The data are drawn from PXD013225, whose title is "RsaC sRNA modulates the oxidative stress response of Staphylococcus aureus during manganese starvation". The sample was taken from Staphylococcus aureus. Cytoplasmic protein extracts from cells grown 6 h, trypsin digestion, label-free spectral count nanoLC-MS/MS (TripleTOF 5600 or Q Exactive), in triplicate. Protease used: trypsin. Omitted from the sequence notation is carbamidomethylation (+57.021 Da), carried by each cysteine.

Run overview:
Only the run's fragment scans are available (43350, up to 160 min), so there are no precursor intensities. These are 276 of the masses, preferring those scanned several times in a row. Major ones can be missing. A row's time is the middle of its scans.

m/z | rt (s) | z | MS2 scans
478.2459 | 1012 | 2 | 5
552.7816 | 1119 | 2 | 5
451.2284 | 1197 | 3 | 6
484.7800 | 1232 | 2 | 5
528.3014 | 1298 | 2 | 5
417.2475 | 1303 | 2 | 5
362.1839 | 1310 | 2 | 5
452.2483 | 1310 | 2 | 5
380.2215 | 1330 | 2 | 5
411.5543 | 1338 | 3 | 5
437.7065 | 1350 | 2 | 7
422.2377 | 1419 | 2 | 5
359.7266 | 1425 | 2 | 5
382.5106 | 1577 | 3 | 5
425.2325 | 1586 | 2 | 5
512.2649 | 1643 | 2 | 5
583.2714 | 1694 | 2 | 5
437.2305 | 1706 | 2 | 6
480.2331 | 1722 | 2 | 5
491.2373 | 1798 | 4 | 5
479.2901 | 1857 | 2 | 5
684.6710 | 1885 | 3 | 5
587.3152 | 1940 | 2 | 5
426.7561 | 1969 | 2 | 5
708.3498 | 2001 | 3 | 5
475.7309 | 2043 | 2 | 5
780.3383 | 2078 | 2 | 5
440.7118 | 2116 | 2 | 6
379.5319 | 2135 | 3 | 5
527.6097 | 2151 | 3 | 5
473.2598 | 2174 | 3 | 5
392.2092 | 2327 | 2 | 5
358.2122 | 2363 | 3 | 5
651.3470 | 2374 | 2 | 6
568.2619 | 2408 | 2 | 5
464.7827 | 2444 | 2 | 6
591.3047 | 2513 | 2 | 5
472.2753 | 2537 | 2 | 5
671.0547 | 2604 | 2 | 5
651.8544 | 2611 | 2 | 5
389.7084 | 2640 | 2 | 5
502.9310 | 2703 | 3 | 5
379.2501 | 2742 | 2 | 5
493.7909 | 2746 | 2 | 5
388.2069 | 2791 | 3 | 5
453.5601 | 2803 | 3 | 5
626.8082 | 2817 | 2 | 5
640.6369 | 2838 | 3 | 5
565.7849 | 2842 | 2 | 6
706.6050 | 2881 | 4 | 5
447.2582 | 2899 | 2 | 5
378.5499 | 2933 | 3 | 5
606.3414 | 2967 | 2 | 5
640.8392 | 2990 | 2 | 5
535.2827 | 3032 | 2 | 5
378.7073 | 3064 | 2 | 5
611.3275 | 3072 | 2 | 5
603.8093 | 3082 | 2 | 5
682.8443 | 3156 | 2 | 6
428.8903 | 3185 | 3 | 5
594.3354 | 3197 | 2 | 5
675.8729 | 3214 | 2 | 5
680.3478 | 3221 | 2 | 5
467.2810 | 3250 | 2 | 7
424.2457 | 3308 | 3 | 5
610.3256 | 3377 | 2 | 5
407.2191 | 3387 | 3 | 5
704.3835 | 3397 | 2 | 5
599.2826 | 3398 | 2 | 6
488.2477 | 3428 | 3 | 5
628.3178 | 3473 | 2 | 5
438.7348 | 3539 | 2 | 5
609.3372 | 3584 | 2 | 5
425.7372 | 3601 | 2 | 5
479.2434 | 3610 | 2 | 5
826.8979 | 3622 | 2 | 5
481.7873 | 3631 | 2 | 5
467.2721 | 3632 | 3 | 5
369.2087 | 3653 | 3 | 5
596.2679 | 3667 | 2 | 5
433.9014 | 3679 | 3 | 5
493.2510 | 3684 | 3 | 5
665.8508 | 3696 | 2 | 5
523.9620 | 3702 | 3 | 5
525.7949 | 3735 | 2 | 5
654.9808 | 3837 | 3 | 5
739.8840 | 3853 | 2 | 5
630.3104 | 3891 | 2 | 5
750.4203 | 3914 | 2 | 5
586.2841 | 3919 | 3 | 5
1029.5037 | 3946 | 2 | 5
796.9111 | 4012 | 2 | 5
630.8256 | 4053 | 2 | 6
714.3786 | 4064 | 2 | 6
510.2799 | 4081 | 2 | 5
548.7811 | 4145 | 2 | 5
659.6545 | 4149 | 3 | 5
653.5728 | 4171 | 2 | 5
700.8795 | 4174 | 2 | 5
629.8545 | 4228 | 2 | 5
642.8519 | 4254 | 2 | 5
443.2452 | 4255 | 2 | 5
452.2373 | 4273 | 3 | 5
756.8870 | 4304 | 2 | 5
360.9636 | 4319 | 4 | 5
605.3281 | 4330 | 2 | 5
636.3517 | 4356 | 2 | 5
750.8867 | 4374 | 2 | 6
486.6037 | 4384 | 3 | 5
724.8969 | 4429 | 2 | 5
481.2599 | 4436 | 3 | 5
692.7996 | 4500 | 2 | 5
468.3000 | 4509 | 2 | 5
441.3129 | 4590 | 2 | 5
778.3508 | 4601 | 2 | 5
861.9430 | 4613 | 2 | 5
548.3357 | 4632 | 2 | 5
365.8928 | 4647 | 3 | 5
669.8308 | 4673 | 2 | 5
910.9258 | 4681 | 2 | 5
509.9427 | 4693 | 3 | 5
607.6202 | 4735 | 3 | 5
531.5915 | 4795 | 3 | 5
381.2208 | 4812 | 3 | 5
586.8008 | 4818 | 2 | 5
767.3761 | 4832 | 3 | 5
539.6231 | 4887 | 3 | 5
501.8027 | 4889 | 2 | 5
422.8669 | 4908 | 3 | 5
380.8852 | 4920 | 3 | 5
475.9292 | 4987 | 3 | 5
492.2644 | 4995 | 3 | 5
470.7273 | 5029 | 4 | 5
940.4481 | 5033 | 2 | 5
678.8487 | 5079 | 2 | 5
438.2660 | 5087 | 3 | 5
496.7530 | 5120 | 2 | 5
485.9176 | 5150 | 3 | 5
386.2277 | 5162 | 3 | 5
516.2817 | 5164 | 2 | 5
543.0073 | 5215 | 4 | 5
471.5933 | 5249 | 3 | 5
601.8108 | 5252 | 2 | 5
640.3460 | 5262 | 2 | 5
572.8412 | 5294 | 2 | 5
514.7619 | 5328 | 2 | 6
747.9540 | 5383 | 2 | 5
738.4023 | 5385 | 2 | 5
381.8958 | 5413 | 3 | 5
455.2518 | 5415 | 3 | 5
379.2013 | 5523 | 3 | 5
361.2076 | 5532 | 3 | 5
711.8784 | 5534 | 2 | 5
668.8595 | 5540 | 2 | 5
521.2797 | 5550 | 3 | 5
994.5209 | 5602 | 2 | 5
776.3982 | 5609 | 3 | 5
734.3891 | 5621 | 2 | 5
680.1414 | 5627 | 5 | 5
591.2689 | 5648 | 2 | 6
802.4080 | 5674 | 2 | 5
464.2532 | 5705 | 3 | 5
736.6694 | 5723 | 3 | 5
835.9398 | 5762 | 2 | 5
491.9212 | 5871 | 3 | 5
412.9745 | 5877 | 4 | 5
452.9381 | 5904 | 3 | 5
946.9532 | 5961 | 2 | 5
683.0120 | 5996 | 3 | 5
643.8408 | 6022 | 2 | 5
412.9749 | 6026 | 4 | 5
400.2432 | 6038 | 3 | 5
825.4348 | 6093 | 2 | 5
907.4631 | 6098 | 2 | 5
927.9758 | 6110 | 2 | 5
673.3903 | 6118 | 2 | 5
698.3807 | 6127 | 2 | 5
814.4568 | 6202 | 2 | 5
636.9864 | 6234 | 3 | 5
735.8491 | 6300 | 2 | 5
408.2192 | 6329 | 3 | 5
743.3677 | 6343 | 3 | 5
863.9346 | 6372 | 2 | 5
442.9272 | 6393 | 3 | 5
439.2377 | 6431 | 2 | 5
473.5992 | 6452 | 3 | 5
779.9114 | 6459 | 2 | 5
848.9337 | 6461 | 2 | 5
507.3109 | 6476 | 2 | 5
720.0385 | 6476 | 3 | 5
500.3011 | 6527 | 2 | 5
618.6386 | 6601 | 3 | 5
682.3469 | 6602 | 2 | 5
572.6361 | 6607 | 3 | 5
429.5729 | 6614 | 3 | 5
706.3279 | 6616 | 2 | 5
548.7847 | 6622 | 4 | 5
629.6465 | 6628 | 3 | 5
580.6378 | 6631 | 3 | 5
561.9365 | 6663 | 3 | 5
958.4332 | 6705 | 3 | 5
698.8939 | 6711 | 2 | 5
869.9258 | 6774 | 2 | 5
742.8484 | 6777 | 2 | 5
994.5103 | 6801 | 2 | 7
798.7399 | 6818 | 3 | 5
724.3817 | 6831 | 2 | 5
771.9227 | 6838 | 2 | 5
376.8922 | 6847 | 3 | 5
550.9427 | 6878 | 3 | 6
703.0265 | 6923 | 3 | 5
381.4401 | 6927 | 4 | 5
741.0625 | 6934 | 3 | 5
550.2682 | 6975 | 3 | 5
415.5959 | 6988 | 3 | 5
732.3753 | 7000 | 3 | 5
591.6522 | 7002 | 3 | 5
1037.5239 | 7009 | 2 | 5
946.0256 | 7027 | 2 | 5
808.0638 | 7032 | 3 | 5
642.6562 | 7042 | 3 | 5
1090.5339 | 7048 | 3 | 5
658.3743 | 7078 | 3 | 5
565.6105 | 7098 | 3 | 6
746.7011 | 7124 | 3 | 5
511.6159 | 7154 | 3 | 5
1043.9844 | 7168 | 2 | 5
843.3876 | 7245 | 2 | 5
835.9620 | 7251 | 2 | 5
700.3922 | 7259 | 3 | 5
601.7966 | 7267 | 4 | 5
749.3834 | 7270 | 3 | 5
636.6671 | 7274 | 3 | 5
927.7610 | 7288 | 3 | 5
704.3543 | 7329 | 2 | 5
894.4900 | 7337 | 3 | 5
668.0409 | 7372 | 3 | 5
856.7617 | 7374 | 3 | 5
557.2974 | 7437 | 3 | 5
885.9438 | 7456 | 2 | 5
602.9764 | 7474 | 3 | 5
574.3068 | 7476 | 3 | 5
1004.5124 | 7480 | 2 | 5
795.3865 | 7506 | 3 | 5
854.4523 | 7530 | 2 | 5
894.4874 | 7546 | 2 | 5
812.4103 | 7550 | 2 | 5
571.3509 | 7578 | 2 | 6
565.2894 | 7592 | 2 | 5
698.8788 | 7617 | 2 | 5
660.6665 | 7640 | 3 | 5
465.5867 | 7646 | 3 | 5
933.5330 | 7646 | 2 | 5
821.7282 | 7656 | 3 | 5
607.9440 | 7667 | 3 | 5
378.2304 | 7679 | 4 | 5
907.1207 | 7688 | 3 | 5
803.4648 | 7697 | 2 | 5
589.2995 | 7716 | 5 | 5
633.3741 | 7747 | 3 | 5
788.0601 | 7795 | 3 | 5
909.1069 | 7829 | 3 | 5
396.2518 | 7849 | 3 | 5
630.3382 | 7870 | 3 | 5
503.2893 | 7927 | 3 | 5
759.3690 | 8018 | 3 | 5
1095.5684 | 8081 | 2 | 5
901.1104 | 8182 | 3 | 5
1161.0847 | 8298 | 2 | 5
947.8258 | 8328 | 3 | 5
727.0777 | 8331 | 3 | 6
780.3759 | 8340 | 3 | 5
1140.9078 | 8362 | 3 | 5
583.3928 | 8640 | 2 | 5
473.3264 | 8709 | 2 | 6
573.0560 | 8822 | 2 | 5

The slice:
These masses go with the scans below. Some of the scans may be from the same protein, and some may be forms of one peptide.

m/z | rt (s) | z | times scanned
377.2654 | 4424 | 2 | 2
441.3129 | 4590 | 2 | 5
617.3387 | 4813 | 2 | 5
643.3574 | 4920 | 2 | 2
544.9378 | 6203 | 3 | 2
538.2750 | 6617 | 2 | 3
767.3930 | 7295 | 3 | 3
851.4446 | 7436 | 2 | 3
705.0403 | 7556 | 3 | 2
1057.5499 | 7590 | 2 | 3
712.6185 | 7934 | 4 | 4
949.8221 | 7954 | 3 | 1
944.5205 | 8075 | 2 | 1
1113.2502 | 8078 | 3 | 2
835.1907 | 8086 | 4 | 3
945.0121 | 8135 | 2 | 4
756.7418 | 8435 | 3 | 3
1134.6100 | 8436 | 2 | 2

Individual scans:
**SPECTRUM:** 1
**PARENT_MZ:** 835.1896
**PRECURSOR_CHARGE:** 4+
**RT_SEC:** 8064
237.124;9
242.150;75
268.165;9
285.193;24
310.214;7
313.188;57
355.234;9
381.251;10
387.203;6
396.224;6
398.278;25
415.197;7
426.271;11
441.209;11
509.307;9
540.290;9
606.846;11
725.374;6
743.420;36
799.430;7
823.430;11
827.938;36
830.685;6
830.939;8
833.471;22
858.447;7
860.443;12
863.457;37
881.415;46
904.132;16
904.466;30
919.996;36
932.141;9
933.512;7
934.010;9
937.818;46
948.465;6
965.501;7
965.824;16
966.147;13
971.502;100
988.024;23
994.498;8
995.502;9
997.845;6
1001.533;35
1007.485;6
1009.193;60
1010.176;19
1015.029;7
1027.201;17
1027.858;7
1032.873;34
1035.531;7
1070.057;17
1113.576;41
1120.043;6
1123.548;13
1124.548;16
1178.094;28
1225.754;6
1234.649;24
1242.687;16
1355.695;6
Suggested sequence: AGLALTTNQLESHYLAGGNVDRVVDANIAAQR
Reliability: confident, 99%
Labelled peaks:
242.150 → b3
285.193 → a4
313.188 → b4
355.234 → GLAL internal
398.278 → a5
426.271 → b5
509.307 → b6-H2O
606.846 → y11²⁺
743.420 → y7
799.430 → y15²⁺
823.430 → y23³⁺
827.938 → y16²⁺
830.685 → parent-H2O⁴⁺
830.939 → parent-NH3⁴⁺
858.447 → y8
863.457 → y17²⁺
904.132 → y25³⁺
904.466 → y25³⁺+i
919.996 → y18²⁺
937.818 → y26³⁺
971.502 → y27³⁺
1001.533 → y19²⁺
1009.193 → y28³⁺
1032.873 → y29³⁺
1070.057 → y20²⁺
1113.576 → y21²⁺
1178.094 → y22²⁺
1234.649 → y23²⁺
1355.695 → y25²⁺
Looks chimeric with: YTNDLGTEIEEIEIPEDHLDR (3+, m/z 834.40): y4 540.290, y7 881.415, y8 994.498, y9 1123.548

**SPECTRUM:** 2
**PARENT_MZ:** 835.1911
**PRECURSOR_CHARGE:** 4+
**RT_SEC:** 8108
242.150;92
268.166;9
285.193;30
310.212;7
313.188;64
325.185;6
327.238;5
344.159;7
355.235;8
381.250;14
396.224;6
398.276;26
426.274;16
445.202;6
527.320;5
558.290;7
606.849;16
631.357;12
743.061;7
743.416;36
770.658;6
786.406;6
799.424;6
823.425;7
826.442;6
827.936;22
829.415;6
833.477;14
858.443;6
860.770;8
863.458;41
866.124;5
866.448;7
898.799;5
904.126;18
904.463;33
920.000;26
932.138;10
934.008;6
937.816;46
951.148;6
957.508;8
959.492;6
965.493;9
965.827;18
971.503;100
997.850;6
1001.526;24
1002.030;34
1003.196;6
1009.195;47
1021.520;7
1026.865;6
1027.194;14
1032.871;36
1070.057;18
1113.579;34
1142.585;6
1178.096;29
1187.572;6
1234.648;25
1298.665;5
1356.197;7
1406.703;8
Same precursor as scan 1. Recurring here: that scan's y22²⁺, y23²⁺, y23³⁺, y25³⁺, y26³⁺, y27³⁺, y28³⁺ and y29³⁺.
Suggested sequence: AGLALTTNQLESHYLAGGNVDRVVDANIAAQR
Reliability: confident, 99%
Labelled peaks:
242.150 → b3
285.193 → a4
313.188 → b4
344.159 → TNQ internal
355.235 → GLAL internal
398.276 → a5
426.274 → b5
445.202 → TTNQ internal
527.320 → b6
606.849 → y11²⁺
743.416 → y7
799.424 → y15²⁺
823.425 → y23³⁺
827.936 → y16²⁺
858.443 → y8
863.458 → y17²⁺
866.124 → y24³⁺
904.126 → y25³⁺
904.463 → y25³⁺+i
920.000 → y18²⁺
937.816 → y26³⁺
957.508 → y9
971.503 → y27³⁺
1001.526 → y19²⁺
1002.030 → y19²⁺+i
1009.195 → y28³⁺
1032.871 → y29³⁺
1070.057 → y20²⁺
1113.579 → y21²⁺
1178.096 → y22²⁺
1234.648 → y23²⁺
1298.665 → y24²⁺

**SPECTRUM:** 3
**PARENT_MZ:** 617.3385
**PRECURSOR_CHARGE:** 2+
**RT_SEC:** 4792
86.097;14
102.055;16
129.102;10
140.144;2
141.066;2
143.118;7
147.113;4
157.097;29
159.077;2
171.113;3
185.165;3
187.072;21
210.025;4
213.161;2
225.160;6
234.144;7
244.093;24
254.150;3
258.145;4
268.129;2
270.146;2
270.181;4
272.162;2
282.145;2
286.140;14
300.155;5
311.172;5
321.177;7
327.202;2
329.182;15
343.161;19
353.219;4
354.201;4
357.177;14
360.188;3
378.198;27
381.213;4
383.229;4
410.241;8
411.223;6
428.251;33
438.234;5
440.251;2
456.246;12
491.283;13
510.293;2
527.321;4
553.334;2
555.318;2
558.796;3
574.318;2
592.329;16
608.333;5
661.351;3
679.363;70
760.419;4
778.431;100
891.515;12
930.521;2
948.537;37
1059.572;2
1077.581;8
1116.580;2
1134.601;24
Suggested sequence: VGEGIVSTIGSSK
Reliability: confident, 99%
Labelled peaks:
86.097 → imm L/I
102.055 → imm E
129.102 → a2
143.118 → GI-CO internal
147.113 → y1
157.097 → b2
159.077 → GE-CO internal
171.113 → GI internal
185.165 → IV-CO internal
187.072 → GE internal
213.161 → IV internal
234.144 → y2
244.093 → GEG internal
254.150 → TIG-H2O internal
258.145 → a3
268.129 → b3-H2O
270.181 → GIV internal
272.162 → TIG internal
282.145 → EGI-H2O internal
286.140 → b3
300.155 → EGI internal
321.177 → y3
343.161 → b4
357.177 → GEGI internal
360.188 → y4-H2O
378.198 → y4
428.251 → a5
438.234 → b5-H2O
456.246 → b5
491.283 → y5
527.321 → a6
555.318 → b6
558.796 → y12-H2O²⁺
574.318 → y6-H2O
592.329 → y6
608.333 → parent-H2O²⁺
661.351 → y7-H2O
679.363 → y7
760.419 → y8-H2O
778.431 → y8
891.515 → y9
930.521 → y10-H2O
948.537 → y10
1059.572 → y11-H2O
1077.581 → y11
1116.580 → y12-H2O
1134.601 → y12

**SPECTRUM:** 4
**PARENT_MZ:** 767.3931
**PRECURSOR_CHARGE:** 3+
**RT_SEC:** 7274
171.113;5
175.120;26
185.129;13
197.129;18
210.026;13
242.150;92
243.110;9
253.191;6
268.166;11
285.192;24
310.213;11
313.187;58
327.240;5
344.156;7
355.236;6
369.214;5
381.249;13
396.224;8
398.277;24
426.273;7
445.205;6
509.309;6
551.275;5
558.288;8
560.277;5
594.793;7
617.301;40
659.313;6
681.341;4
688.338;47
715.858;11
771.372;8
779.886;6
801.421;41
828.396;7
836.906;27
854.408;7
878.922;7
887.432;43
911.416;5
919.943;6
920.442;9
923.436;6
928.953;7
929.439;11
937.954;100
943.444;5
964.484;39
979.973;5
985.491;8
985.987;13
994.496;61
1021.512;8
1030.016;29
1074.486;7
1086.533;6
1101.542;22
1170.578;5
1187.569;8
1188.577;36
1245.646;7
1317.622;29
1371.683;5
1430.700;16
Relative to scan 1, this peptide measures about 1037.57 Da lighter. The peaks in common include scan 1's b3, b4 and b5. Shifted by that mass, divided by the ion's charge: that scan's y20²⁺ to 551.275 (y10²⁺ here), y21²⁺ to 594.793 (y11²⁺ here), y22²⁺ to 659.313 (y12²⁺ here), y23²⁺ to 715.858 (y13²⁺ here), y25²⁺ to 836.906 (y15²⁺ here).
Suggested sequence: AGLALTTNQLESHYLAGGNVDR
Reliability: confident, 99%
Labelled peaks:
171.113 → GL internal
175.120 → y1
185.129 → LA internal
242.150 → b3
243.110 → NQ internal
285.192 → a4
313.187 → b4
344.156 → TNQ internal
355.236 → GLAL internal
398.277 → a5
426.273 → b5
445.205 → TTNQ internal
509.309 → b6-H2O
551.275 → y10²⁺
560.277 → y5
594.793 → y11²⁺
617.301 → y6
659.313 → y12²⁺
688.338 → y7
715.858 → y13²⁺
771.372 → y14-NH3²⁺
779.886 → y14²⁺
801.421 → y8
828.396 → y15-NH3²⁺
836.906 → y15²⁺
878.922 → y16-NH3²⁺
887.432 → y16²⁺
928.953 → y17-H2O²⁺
929.439 → y17-NH3²⁺
937.954 → y17²⁺
964.484 → y9
985.491 → y18-H2O²⁺
985.987 → y18-NH3²⁺
994.496 → y18²⁺
1021.512 → y19-NH3²⁺
1030.016 → y19²⁺
1101.542 → y10
1170.578 → y11-H2O
1188.577 → y11
1317.622 → y12
1430.700 → y13

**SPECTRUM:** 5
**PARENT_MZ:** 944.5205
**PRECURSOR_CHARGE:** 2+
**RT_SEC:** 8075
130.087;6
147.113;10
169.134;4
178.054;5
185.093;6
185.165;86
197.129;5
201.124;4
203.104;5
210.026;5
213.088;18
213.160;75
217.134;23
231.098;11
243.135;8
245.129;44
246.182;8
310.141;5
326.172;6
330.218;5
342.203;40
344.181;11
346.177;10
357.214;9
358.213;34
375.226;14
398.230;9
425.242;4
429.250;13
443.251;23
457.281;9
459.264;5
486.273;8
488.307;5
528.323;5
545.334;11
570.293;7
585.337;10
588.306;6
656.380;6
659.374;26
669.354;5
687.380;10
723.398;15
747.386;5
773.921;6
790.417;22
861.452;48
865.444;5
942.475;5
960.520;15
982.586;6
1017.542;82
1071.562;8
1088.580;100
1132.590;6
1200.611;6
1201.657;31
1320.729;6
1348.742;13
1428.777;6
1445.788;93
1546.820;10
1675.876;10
Suggested sequence: VIETPFIAGVAMNGIEVK
Reliability: confident, 99%
Labelled peaks:
130.087 → y1-NH3
147.113 → y1
185.165 → a2
203.104 → ET-CO internal
213.088 → ET-H2O internal
213.160 → b2
217.134 → PF-CO internal
231.098 → ET internal
243.135 → IE internal
245.129 → PF internal
246.182 → y2
326.172 → IET-H2O internal
342.203 → b3
344.181 → IET internal
346.177 → TPF internal
357.214 → y3-H2O
358.213 → PFI internal
375.226 → y3
425.242 → b4-H2O
429.250 → PFIA internal
443.251 → b4
459.264 → TPFI internal
486.273 → PFIAG internal
488.307 → y4
545.334 → y5
659.374 → y6
687.380 → b6
723.398 → y14²⁺
773.921 → y15²⁺
790.417 → y7
861.452 → y8
960.520 → y9
1017.542 → y10
1071.562 → y11-NH3
1088.580 → y11
1201.657 → y12
1348.742 → y13
1445.788 → y14
1675.876 → y16

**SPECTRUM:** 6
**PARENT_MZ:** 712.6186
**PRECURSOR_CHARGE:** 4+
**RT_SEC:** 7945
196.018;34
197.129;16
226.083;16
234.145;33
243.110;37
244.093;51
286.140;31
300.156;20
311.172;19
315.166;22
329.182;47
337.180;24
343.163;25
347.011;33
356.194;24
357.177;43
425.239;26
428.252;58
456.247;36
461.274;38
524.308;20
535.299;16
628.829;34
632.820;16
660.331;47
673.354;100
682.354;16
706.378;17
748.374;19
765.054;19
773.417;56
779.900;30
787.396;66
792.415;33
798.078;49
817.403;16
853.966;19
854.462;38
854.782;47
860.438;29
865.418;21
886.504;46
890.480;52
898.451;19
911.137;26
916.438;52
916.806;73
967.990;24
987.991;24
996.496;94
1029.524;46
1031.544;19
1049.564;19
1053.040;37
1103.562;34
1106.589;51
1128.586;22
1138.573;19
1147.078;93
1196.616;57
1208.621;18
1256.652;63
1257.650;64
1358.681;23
Compared with scan 3, the neutral mass is about 1613.78 Da heavier. The peaks in common include scan 3's b3, b4, b5 and y2.
Suggested sequence: VGEGIVSTIGSSKHHTEVLENPDNISK
Reliability: confident, 99%
Labelled peaks:
226.083 → EN-H2O internal
234.145 → y2
244.093 → EN internal
286.140 → b3
300.156 → EGI internal
315.166 → a4
337.180 → y6²⁺
343.163 → b4
357.177 → LEN internal
428.252 → a5
456.247 → b5
461.274 → y4
673.354 → y6
748.374 → y13²⁺
765.054 → y21³⁺
787.396 → y7
798.078 → y22³⁺
854.782 → y24³⁺
860.438 → b17²⁺
916.438 → y8
916.806 → y26³⁺
967.990 → y17²⁺
987.991 → y18-NH3²⁺
996.496 → y18²⁺
1029.524 → y9
1053.040 → y19²⁺
1103.562 → y20²⁺
1128.586 → y10
1138.573 → y21-NH3²⁺
1147.078 → y21²⁺
1196.616 → y22²⁺
1358.681 → y12

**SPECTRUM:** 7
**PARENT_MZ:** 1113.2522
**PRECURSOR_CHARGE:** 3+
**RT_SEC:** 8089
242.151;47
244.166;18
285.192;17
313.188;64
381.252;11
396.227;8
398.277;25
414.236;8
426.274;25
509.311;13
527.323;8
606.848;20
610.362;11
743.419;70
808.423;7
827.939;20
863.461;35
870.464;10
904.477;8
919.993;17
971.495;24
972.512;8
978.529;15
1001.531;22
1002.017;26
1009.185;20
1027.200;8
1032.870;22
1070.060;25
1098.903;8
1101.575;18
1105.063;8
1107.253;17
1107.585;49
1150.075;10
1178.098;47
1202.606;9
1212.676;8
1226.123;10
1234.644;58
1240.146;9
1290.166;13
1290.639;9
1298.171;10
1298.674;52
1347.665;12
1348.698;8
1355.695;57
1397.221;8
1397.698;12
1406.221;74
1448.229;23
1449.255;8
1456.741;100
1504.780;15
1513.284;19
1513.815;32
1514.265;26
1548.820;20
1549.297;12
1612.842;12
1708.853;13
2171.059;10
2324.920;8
Same neutral mass as scan 2, in a different charge state and at about the same time. Shared peaks include scan 2's y17²⁺, y18²⁺, y19²⁺, y20²⁺, y22²⁺, y23²⁺, y24²⁺ and y29³⁺.
Suggested sequence: AGLALTTNQLESHYLAGGNVDRVVDANIAAQR
Reliability: probable, 90%
Labelled peaks:
242.151 → b3
285.192 → a4
313.188 → b4
398.277 → a5
426.274 → b5
509.311 → b6-H2O
527.323 → b6
606.848 → y11²⁺
610.362 → b7-H2O
743.419 → y7
827.939 → y16²⁺
863.461 → y17²⁺
870.464 → b9
919.993 → y18²⁺
1001.531 → y19²⁺
1032.870 → y29³⁺
1070.060 → y20²⁺
1105.063 → y21-NH3²⁺
1107.253 → parent-H2O³⁺
1107.585 → parent-NH3³⁺
1178.098 → y22²⁺
1212.676 → y11
1226.123 → y23-NH3²⁺
1234.644 → y23²⁺
1290.166 → y24-NH3²⁺
1298.171 → b25²⁺
1298.674 → y24²⁺
1355.695 → y25²⁺
1397.221 → y26-H2O²⁺
1397.698 → y26-NH3²⁺
1406.221 → y26²⁺
1448.229 → y27-NH3²⁺
1456.741 → y27²⁺
1504.780 → y28-NH3²⁺
1513.284 → y28²⁺
1548.820 → y29²⁺
1612.842 → b15

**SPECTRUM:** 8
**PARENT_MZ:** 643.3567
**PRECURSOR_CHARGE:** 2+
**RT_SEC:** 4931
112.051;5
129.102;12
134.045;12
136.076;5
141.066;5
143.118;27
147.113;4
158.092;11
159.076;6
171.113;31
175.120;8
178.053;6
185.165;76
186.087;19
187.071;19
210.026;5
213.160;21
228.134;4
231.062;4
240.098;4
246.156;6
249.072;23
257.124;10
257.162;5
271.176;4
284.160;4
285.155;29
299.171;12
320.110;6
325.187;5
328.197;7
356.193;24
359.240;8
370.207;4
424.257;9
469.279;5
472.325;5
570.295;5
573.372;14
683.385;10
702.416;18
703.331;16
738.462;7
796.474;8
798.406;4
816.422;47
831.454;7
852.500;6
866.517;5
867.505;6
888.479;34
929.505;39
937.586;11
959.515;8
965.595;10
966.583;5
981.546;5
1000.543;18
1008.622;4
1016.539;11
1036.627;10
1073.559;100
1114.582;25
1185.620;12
Suggested sequence: LVGGAGEETIIAR
Reliability: confident, 99%
Labelled peaks:
158.092 → y1-NH3
175.120 → y1
185.165 → a2
186.087 → GGA internal
213.160 → b2
246.156 → y2
359.240 → y3
472.325 → y4
573.372 → y5
702.416 → y6
831.454 → y7
888.479 → y8
959.515 → y9
1016.539 → y10
1073.559 → y11
Looks chimeric with: VANAIIRGGIADD (2+, m/z 642.85): y1 134.045, b2 171.113, y2 249.072, b3 285.155, y3 320.110, b4 356.193, b5 469.279, b7 738.462, y8 816.422, b9 852.500, y9 929.505, b10 965.595, y10 1000.543, b11 1036.627, y11 1114.582, y12 1185.620

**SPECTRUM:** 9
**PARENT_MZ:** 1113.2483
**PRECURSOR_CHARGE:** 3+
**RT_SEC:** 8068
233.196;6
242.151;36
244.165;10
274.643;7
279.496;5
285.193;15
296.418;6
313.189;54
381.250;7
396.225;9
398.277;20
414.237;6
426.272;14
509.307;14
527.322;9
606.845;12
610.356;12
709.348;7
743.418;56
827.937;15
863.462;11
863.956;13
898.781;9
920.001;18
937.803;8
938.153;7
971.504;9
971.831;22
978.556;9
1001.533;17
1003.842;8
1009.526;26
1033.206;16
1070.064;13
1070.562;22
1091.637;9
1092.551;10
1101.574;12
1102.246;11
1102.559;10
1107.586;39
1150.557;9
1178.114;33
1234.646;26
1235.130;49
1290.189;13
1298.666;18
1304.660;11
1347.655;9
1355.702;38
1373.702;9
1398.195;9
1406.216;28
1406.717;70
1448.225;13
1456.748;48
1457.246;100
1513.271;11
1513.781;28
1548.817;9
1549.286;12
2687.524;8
The same neutral mass as scan 1, in a different charge state and at about the same time. Shared peaks include scan 1's y16²⁺, y17²⁺, y18²⁺, y19²⁺, y20²⁺, y22²⁺, y23²⁺ and y25²⁺.
Suggested sequence: AGLALTTNQLESHYLAGGNVDRVVDANIAAQR
Reliability: probable, 90%
Labelled peaks:
242.151 → b3
285.193 → a4
313.189 → b4
398.277 → a5
426.272 → b5
509.307 → b6-H2O
527.322 → b6
606.845 → y11²⁺
610.356 → b7-H2O
743.418 → y7
827.937 → y16²⁺
863.462 → y17²⁺
863.956 → y17²⁺+i
920.001 → y18²⁺
1001.533 → y19²⁺
1070.064 → y20²⁺
1070.562 → y30³⁺
1107.586 → parent-NH3³⁺
1178.114 → y22²⁺
1234.646 → y23²⁺
1298.666 → y24²⁺
1355.702 → y25²⁺
1406.216 → y26²⁺
1406.717 → y26²⁺+i
1448.225 → y27-NH3²⁺
1456.748 → y27²⁺
1457.246 → y27²⁺+i
1513.271 → y28²⁺
1513.781 → y28²⁺+i
1548.817 → y29²⁺

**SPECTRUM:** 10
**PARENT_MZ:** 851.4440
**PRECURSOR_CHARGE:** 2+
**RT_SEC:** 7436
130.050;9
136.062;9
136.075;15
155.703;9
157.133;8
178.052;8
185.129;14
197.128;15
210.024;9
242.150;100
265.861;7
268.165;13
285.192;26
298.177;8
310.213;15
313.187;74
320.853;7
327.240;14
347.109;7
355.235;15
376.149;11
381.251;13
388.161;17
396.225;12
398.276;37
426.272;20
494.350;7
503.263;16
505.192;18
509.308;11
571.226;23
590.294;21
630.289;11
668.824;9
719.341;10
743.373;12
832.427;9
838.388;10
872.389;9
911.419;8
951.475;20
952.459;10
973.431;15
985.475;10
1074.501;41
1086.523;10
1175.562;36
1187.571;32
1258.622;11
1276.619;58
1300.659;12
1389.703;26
Compared with scan 4, the neutral mass is about 598.28 Da lighter. The peaks in common include scan 4's b3, b4 and b5. Shifted by that mass: scan 4's y10 to 503.263 (y4 here), y11 to 590.294 (y5 here), y12 to 719.341 (y6 here), y13 to 832.427 (y7 here).
Suggested sequence: AGLALTTNQLESHYLA
Reliability: confident, 99%
Labelled peaks:
136.075 → imm Y
185.129 → y2-H2O
242.150 → b3
285.192 → a4
313.187 → b4
355.235 → GLAL internal
388.161 → SHY internal
398.276 → a5
426.272 → b5
503.263 → y4
509.308 → b6-H2O
590.294 → y5
719.341 → y6
832.427 → y7
1175.562 → y10
1276.619 → y11
1389.703 → y12

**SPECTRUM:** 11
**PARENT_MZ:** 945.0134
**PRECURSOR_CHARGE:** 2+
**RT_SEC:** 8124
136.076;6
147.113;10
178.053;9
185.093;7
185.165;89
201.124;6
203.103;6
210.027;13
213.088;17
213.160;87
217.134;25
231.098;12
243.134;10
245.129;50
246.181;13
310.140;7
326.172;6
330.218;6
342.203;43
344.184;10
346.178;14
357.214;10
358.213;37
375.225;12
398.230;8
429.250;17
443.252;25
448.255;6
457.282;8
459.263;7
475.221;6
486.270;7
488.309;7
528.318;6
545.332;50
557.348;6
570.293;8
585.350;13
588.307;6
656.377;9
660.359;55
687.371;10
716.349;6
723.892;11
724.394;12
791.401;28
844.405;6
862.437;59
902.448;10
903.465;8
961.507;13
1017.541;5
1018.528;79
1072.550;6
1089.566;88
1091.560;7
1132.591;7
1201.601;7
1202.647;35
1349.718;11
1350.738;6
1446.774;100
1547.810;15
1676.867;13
Against scan 5, this peptide measures about 0.99 Da heavier. Recurring here: scan 5's b3, b4, b6, y1, y2, y3, y4 and y5. Moved by the same mass: scan 5's y6 to 660.359, y7 to 791.401, y8 to 862.437, y9 to 961.507, y10 to 1018.528.
Suggested sequence: VIETPFIAGVAMN[Deamidated]GIEVK
Reliability: confident, 99%
Labelled peaks:
147.113 → y1
185.165 → a2
203.103 → ET-CO internal
213.088 → ET-H2O internal
213.160 → b2
217.134 → PF-CO internal
231.098 → ET internal
243.134 → IE internal
245.129 → PF internal
246.181 → y2
326.172 → IET-H2O internal
342.203 → b3
344.184 → IET internal
346.178 → TPF internal
357.214 → y3-H2O
358.213 → PFI internal
375.225 → y3
429.250 → PFIA internal
443.252 → b4
459.263 → TPFI internal
475.221 → ETPF internal
486.270 → PFIAG internal
488.309 → y4
545.332 → y5
660.359 → y6
687.371 → b6
723.892 → y14²⁺
724.394 → y14²⁺+i
791.401 → y7
862.437 → y8
961.507 → y9
1018.528 → y10
1089.566 → y11
1202.647 → y12
1349.718 → y13
1446.774 → y14
1547.810 → y15
1676.867 → y16

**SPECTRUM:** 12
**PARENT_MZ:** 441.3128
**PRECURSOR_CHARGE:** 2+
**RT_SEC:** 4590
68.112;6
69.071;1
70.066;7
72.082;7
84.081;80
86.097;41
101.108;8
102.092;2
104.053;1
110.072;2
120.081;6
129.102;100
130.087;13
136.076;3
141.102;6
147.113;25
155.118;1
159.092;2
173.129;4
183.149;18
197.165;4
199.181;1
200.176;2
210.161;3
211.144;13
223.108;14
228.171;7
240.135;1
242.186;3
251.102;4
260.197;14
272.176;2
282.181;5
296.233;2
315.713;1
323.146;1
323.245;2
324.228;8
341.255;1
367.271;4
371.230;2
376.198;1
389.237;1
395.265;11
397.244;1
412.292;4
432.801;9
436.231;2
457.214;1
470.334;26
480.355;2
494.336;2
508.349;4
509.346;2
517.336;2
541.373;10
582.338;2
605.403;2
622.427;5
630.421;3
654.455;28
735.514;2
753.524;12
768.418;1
Suggested sequence: KVIAPLIK
Reliability: probable, 90%
Lower-ranked matches: KVLAPIIK, unlikely, 5%
The I/L forms fit the peaks equally well.
Labelled peaks for the leading candidate:
70.066 → imm P
72.082 → imm V
84.081 → imm K-NH3
86.097 → imm L/I
101.108 → a1
129.102 → y1-H2O
130.087 → y1-NH3
147.113 → y1
200.176 → a2
210.161 → b2-H2O
211.144 → b2-NH3
228.171 → b2
242.186 → y2-H2O
260.197 → y2
282.181 → IAP internal
323.245 → b3-H2O
324.228 → b3-NH3
341.255 → b3
395.265 → b4-NH3
412.292 → b4
432.801 → parent-NH3²⁺
470.334 → y4
509.346 → b5
541.373 → y5
605.403 → b6-NH3
622.427 → b6
654.455 → y6
735.514 → b7
753.524 → y7

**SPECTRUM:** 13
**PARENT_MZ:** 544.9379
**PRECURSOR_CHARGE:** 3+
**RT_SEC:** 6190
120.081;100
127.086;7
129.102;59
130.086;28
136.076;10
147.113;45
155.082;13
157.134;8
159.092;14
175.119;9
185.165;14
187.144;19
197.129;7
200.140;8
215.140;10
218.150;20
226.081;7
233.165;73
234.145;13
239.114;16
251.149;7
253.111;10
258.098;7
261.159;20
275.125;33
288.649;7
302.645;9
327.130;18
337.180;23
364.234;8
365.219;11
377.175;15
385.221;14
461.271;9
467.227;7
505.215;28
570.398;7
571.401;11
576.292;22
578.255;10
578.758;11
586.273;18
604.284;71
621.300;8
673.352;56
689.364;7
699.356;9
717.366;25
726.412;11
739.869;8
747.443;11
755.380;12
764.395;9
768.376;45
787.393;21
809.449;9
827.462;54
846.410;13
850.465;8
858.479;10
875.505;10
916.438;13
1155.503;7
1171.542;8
Relative to scan 6, this peptide measures about 1214.65 Da lighter. Recurring here: that scan's y2, y4, y6, y6²⁺, y7 and y8. Shifted by that mass, divided by the ion's charge: scan 6's b17²⁺ to 253.111 (b4²⁺ here).
Suggested sequence: HHTEVLENPDNISK
Reliability: confident, 99%
Labelled peaks:
129.102 → y1-H2O
130.086 → y1-NH3
147.113 → y1
234.145 → y2
253.111 → b4²⁺
275.125 → b2
288.649 → y5²⁺
302.645 → b5²⁺
327.130 → NPD internal
337.180 → y6²⁺
461.271 → y4
467.227 → HTEV internal
505.215 → b4
576.292 → y5
578.255 → b10-NH3²⁺
578.758 → b10-NH3²⁺+i
586.273 → b5-H2O
604.284 → b5
673.352 → y6
699.356 → b6-H2O
717.366 → b6
787.393 → y7
846.410 → b7
916.438 → y8
1155.503 → b10-NH3

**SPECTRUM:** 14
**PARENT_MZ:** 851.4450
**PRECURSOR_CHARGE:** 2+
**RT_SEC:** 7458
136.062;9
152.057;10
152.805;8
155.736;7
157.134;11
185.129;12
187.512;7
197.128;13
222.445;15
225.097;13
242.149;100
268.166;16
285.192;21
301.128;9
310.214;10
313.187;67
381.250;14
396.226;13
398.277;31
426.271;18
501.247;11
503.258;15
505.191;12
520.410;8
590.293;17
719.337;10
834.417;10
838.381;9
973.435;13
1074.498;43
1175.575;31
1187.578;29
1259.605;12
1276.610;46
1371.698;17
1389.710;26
Same precursor as scan 10 and at about the same time. The peaks in common include scan 10's b4, b5, y4, y5, y6, y10, y11 and y12.
Suggested sequence: AGLALTTNQLESHYLA
Reliability: probable, 90%
Labelled peaks:
185.129 → y2-H2O
225.097 → SH internal
242.149 → b3
285.192 → a4
301.128 → HY internal
313.187 → b4
398.277 → a5
426.271 → b5
501.247 → SHYL internal
503.258 → y4
590.293 → y5
719.337 → y6
1175.575 → y10
1259.605 → y11-NH3
1276.610 → y11
1371.698 → y12-H2O
1389.710 → y12

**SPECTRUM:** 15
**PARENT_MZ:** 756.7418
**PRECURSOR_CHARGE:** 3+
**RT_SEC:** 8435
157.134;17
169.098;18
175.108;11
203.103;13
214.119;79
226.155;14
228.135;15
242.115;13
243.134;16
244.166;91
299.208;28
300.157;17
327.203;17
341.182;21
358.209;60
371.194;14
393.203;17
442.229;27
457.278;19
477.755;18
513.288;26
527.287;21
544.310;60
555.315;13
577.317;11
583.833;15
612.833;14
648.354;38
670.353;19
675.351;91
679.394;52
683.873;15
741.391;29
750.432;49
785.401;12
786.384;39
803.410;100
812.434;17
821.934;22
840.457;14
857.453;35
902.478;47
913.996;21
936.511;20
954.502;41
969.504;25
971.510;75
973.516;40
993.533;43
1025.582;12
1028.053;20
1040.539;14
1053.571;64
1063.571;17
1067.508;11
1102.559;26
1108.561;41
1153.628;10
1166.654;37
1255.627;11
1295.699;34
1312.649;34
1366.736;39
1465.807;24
Suggested sequence: AAAIDLAGRDVLEAVQMSVNPK
Reliability: confident, 99%
Labelled peaks:
214.119 → b3
226.155 → y2-H2O
228.135 → VQ internal
243.134 → LE internal
244.166 → y2
299.208 → a4
300.157 → AID internal
327.203 → b4
341.182 → y3-NH3
358.209 → y3
371.194 → AAID internal
393.203 → y7-H2O²⁺
442.229 → b5
457.278 → y4
477.755 → b10²⁺
527.287 → b11²⁺
544.310 → y5
555.315 → b6
583.833 → b12²⁺
648.354 → b13²⁺
675.351 → y6
683.873 → b14²⁺
785.401 → y7-H2O
786.384 → y7-NH3
803.410 → y7
821.934 → y15²⁺
857.453 → y16²⁺
902.478 → y8
913.996 → y17²⁺
954.502 → b10
971.510 → y18²⁺
973.516 → y9
1025.582 → a11
1028.053 → y19²⁺
1053.571 → b11
1063.571 → y20²⁺
1102.559 → y10
1166.654 → b12
1295.699 → b13
1366.736 → b14
1465.807 → b15

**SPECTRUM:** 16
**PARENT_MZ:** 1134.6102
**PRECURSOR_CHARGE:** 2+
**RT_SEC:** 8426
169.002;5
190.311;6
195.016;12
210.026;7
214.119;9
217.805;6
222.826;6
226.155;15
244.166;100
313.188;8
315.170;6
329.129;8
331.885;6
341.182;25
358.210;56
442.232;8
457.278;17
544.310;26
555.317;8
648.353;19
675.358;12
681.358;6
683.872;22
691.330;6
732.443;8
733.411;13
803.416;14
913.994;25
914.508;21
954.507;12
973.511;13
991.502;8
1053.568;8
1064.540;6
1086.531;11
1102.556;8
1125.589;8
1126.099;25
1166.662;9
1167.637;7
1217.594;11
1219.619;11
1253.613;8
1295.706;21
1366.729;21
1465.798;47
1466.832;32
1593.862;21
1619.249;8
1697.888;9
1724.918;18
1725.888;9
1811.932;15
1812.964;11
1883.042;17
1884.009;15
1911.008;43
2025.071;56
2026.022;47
The same neutral mass as scan 15, at another charge and at about the same time. The peaks in common include scan 15's y3, y4, y5, y6, y7, y9, y10 and y17²⁺.
Suggested sequence: AAAIDLAGRDVLEAVQMSVNPK
Reliability: confident, 99%
Labelled peaks:
214.119 → b3
226.155 → y2-H2O
244.166 → y2
341.182 → y3-NH3
358.210 → y3
442.232 → b5
457.278 → y4
544.310 → y5
555.317 → b6
648.353 → b13²⁺
675.358 → y6
683.872 → b14²⁺
733.411 → b15²⁺
803.416 → y7
913.994 → y17²⁺
954.507 → b10
973.511 → y9
1053.568 → b11
1102.556 → y10
1125.589 → parent-H2O²⁺
1126.099 → parent-NH3²⁺
1166.662 → b12
1295.706 → b13
1366.729 → b14
1465.798 → b15
1593.862 → b16
1724.918 → b17
1811.932 → b18
1911.008 → b19
2025.071 → b20

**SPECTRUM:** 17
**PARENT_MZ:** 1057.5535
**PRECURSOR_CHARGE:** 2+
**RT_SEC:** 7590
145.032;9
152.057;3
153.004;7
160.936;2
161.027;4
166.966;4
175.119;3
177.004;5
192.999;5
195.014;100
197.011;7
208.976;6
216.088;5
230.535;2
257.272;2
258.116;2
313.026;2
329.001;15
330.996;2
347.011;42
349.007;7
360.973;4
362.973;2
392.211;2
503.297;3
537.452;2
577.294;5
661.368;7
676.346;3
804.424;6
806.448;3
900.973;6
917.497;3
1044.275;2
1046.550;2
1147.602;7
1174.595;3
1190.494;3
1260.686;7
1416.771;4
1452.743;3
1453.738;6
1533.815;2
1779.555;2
Suggested sequence: VVDANIAAQRADIDLPFER picked at isotope +1
Reliability: unlikely, 20%
Lower-ranked matches: VVDANIAAQ[Deamidated]RADIDLPFER, unlikely, 15%; VVDAN[Deamidated]IAAQRADIDLPFER, unlikely, 10%
The extra dalton could be deamidation or an isotope peak.
Labelled peaks for the leading candidate:
175.119 → y1
661.368 → y5
1452.743 → b14
1453.738 → b14+i

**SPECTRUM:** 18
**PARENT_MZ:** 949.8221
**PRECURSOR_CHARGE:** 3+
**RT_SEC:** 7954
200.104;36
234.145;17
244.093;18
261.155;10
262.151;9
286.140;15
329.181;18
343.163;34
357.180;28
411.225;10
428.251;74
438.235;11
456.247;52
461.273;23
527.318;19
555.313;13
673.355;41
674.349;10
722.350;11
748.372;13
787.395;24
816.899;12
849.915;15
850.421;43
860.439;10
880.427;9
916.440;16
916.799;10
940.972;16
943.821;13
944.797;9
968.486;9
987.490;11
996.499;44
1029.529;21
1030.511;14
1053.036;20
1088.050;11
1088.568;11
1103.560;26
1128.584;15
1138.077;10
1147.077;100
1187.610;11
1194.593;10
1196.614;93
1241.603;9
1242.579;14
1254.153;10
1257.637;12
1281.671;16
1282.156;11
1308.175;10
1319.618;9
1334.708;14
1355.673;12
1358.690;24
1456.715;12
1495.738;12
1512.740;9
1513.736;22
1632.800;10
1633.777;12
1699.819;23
The same neutral mass as scan 6, at another charge and at about the same time. Recurring here: that scan's y12, y13²⁺, y18²⁺, y19²⁺, y20²⁺, y21²⁺, y22²⁺ and y26³⁺.
Suggested sequence: VGEGIVSTIGSSKHHTEVLENPDNISK
Reliability: confident, 99%
Labelled peaks:
234.145 → y2
244.093 → EN internal
286.140 → b3
343.163 → b4
357.180 → LEN internal
428.251 → a5
438.235 → b5-H2O
456.247 → b5
461.273 → y4
527.318 → a6
555.313 → b6
673.355 → y6
748.372 → y13²⁺
787.395 → y7
816.899 → y14²⁺
860.439 → b17²⁺
916.440 → y8
916.799 → y26³⁺
943.821 → parent-H2O³⁺
987.490 → y18-H2O²⁺
996.499 → y18²⁺
1029.529 → y9
1053.036 → y19²⁺
1088.050 → b21²⁺
1103.560 → y20²⁺
1128.584 → y10
1138.077 → y21-H2O²⁺
1147.077 → y21²⁺
1187.610 → y22-H2O²⁺
1196.614 → y22²⁺
1257.637 → y11
1281.671 → y24²⁺
1334.708 → b14-H2O
1358.690 → y12
1495.738 → y13
1632.800 → y14

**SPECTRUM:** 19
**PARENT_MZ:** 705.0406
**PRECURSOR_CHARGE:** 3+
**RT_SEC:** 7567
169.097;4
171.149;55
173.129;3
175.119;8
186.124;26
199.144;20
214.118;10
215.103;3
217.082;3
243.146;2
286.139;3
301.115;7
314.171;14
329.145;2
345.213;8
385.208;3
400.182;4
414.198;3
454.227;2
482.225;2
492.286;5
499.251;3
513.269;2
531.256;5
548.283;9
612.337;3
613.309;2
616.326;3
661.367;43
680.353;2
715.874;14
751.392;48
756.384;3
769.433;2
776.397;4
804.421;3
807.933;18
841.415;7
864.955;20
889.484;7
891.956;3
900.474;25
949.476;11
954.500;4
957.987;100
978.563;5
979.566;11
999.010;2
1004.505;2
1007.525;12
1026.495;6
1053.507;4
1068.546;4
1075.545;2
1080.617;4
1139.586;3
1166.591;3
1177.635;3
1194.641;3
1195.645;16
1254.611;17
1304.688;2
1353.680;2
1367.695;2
Suggested sequence: VVDANIAAQRADIDLPFER
Reliability: confident, 99%
Labelled peaks:
171.149 → a2
175.119 → y1
199.144 → b2
215.103 → VD internal
286.139 → VDA internal
301.115 → DAN internal
314.171 → b3
385.208 → b4
400.182 → VDAN internal
414.198 → DANI internal
482.225 → b5-NH3
499.251 → b5
531.256 → y4-NH3
548.283 → y4
612.337 → b6
616.326 → y10²⁺
661.367 → y5
680.353 → y11²⁺
715.874 → y12²⁺
751.392 → y13²⁺
776.397 → y6
807.933 → y14²⁺
864.955 → y15²⁺
889.484 → y7
891.956 → y16-NH3²⁺
900.474 → y16²⁺
949.476 → y17-NH3²⁺
957.987 → y17²⁺
999.010 → y18-NH3²⁺
1004.505 → y8
1007.525 → y18²⁺
1075.545 → y9

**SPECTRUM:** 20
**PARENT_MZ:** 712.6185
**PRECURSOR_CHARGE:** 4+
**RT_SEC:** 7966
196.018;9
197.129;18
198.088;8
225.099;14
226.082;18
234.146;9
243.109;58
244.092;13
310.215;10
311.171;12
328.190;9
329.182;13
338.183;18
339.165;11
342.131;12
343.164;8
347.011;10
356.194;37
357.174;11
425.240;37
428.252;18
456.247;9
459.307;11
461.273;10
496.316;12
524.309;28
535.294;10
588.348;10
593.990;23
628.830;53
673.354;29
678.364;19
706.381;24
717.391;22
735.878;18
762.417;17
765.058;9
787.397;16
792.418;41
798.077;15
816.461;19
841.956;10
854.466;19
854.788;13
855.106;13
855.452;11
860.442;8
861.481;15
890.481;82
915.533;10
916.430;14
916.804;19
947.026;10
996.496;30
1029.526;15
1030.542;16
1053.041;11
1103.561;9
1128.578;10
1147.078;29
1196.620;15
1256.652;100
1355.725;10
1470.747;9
Same precursor as scan 6 and at about the same time. Shared peaks include that scan's y19²⁺, y20²⁺, y21²⁺, y21³⁺, y22²⁺, y22³⁺, y24³⁺ and y26³⁺.
Suggested sequence: VGEGIVSTIGSSKHHTEVLENPDNISK
Reliability: confident, 99%
Labelled peaks:
226.082 → GEG-H2O internal
234.146 → y2
244.092 → GEG internal
343.164 → b4
428.252 → a5
456.247 → b5
461.273 → y4
673.354 → y6
765.058 → y21³⁺
787.397 → y7
798.077 → y22³⁺
854.788 → y24³⁺
860.442 → b17²⁺
916.804 → y26³⁺
996.496 → y18²⁺
1029.526 → y9
1053.041 → y19²⁺
1103.561 → y20²⁺
1147.078 → y21²⁺
1196.620 → y22²⁺
Looks chimeric with: QNLPVLDVPEDVVEEGVRK (3+, m/z 712.38): b2 243.109, b3 356.194, y4 459.307, y5 588.348, y6 717.391, y7 816.461, y8 915.533, y11 1256.652, y12 1355.725, y13 1470.747

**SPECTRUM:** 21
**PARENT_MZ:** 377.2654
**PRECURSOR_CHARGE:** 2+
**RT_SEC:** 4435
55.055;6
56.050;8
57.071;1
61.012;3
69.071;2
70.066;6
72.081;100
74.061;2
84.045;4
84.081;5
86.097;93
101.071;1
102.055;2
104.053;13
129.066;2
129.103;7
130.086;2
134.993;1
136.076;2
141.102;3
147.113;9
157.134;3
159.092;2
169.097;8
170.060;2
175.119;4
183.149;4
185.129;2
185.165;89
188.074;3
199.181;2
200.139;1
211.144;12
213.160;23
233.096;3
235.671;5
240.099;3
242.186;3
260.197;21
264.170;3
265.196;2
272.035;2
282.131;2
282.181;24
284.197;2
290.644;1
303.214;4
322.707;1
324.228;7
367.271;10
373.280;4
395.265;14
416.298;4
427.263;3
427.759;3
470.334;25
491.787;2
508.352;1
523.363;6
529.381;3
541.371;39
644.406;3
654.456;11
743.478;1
Relative to scan 12, this peptide measures about 128.09 Da lighter. Shared peaks include scan 12's y1, y2, y4, y5 and y6. Moved by the same mass: that scan's b3 to 213.160 (b2 here), b4 to 284.197 (b3 here).
Suggested sequence: VIAPLIK
Reliability: probable, 90%
Lower-ranked matches: VLAPIIK, unlikely, 5%
The I/L forms fit the peaks equally well.
Labelled peaks for the leading candidate:
70.066 → imm P
72.081 → imm V
84.081 → imm K-NH3
86.097 → imm L/I
129.103 → y1-H2O
130.086 → y1-NH3
141.102 → AP-CO internal
147.113 → y1
157.134 → IA-CO internal
169.097 → AP internal
183.149 → PL-CO internal
185.129 → IA internal
185.165 → a2
211.144 → PL internal
213.160 → b2
235.671 → y4²⁺
242.186 → y2-H2O
260.197 → y2
282.181 → IAP internal
284.197 → b3
324.228 → PLI internal
373.280 → y3
395.265 → IAPL internal
470.334 → y4
541.371 → y5
654.456 → y6
Looks chimeric with: MEQVDLIKR (3+, m/z 377.88): y1 175.119, y2 303.214, y3 416.298, y4 529.381, y5 644.406, y6 743.478

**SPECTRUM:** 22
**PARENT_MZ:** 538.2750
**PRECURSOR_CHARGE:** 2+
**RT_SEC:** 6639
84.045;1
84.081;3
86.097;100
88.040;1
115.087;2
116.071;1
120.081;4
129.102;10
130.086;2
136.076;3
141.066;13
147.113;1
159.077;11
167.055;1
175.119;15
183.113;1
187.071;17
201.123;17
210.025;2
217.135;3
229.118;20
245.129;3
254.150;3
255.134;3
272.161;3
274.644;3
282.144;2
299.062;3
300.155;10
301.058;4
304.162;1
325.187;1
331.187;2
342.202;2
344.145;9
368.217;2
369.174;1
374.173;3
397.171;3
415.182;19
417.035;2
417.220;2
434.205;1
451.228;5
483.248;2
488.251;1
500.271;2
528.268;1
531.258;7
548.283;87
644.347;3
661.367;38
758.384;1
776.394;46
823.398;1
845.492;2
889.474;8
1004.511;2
Against scan 19, the neutral mass is about 1037.56 Da lighter. Recurring here: scan 19's y1, y4, y5, y6, y7 and y8.
Suggested sequence: ADIDLPFER
Reliability: confident, 99%
Labelled peaks:
84.045 → imm E-H2O
86.097 → imm L/I
88.040 → imm D
120.081 → imm F
159.077 → a2
175.119 → y1
187.071 → b2
201.123 → DI-CO internal
217.135 → PF-CO internal
229.118 → DI internal
245.129 → PF internal
272.161 → a3
274.644 → y4²⁺
282.144 → b3-H2O
300.155 → b3
304.162 → y2
331.187 → y5²⁺
342.202 → IDL internal
344.145 → DID internal
374.173 → PFE internal
397.171 → b4-H2O
415.182 → b4
434.205 → y3-NH3
451.228 → y3
500.271 → a5
528.268 → b5
531.258 → y4-NH3
548.283 → y4
644.347 → y5-NH3
661.367 → y5
758.384 → y6-H2O
776.394 → y6
889.474 → y7
1004.511 → y8

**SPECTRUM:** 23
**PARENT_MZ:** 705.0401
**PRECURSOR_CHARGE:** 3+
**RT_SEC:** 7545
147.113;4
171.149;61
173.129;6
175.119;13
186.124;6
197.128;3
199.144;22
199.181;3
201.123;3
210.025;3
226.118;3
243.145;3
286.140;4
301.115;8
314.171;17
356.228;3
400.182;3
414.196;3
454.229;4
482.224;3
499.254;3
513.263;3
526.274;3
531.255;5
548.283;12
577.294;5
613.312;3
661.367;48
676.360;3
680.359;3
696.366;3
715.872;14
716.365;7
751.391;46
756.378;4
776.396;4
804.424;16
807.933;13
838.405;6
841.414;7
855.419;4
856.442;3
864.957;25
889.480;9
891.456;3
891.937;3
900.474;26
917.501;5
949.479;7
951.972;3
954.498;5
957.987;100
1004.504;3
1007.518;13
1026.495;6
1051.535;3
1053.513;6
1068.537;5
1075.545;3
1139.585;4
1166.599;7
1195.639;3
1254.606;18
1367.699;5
The same precursor as scan 19 and at about the same time. The peaks in common include scan 19's y11²⁺, y12²⁺, y13²⁺, y14²⁺, y15²⁺, y16²⁺, y17²⁺ and y18²⁺.
Suggested sequence: VVDANIAAQRADIDLPFER
Reliability: confident, 99%
Labelled peaks:
171.149 → a2
175.119 → y1
199.144 → b2
226.118 → y3²⁺
286.140 → VDA internal
301.115 → DAN internal
314.171 → b3
400.182 → VDAN internal
414.196 → DANI internal
482.224 → b5-NH3
499.254 → b5
531.255 → y4-NH3
548.283 → y4
661.367 → y5
680.359 → y11²⁺
715.872 → y12²⁺
751.391 → y13²⁺
776.396 → y6
807.933 → y14²⁺
856.442 → y15-NH3²⁺
864.957 → y15²⁺
889.480 → y7
900.474 → y16²⁺
949.479 → y17-NH3²⁺
957.987 → y17²⁺
1004.504 → y8
1007.518 → y18²⁺
1075.545 → y9
Looks chimeric with: ILDNNEGVLTELGAVNASTGK (3+, m/z 705.70): y1 147.113, y6 577.294, y7 676.360, y9 804.424, b8 855.419, y10 917.501

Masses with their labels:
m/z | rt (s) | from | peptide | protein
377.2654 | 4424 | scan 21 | VIAPLIK | floA
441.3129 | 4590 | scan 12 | KVIAPLIK | floA
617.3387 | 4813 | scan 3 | VGEGIVSTIGSSK | floA
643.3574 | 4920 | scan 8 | LVGGAGEETIIAR | floA
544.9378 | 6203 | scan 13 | HHTEVLENPDNISK | floA
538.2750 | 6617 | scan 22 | ADIDLPFER | floA
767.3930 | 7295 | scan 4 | AGLALTTNQLESHYLAGGNVDR | floA
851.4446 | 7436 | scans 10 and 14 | AGLALTTNQLESHYLA | floA
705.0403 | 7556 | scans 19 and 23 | VVDANIAAQRADIDLPFER | floA
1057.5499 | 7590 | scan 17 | VVDANIAAQRADIDLPFER picked at isotope +1 (only a guess) | floA, if the peptide is right
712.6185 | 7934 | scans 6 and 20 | VGEGIVSTIGSSKHHTEVLENPDNISK | floA
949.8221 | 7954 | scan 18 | VGEGIVSTIGSSKHHTEVLENPDNISK | floA
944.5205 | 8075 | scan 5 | VIETPFIAGVAMNGIEVK | floA
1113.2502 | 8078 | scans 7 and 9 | AGLALTTNQLESHYLAGGNVDRVVDANIAAQR | floA
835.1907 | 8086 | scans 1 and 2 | AGLALTTNQLESHYLAGGNVDRVVDANIAAQR | floA
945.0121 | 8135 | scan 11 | VIETPFIAGVAMN[Deamidated]GIEVK | floA
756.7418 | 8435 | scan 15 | AAAIDLAGRDVLEAVQMSVNPK | floA
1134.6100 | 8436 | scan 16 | AAAIDLAGRDVLEAVQMSVNPK | floA

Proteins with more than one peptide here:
- Scans 1, 2, 3, 4, 5, 6, 7, 8, 9, 10, 11, 12, 13, 14, 15, 16, 18, 19, 20, 21, 22 and 23: 13 peptides of Flotillin-like protein FloA (floA, Q99TS3). These scans cover residues 56-63, 67-147 and 161-200 of its 329 residues. Scan 17 may belong here too.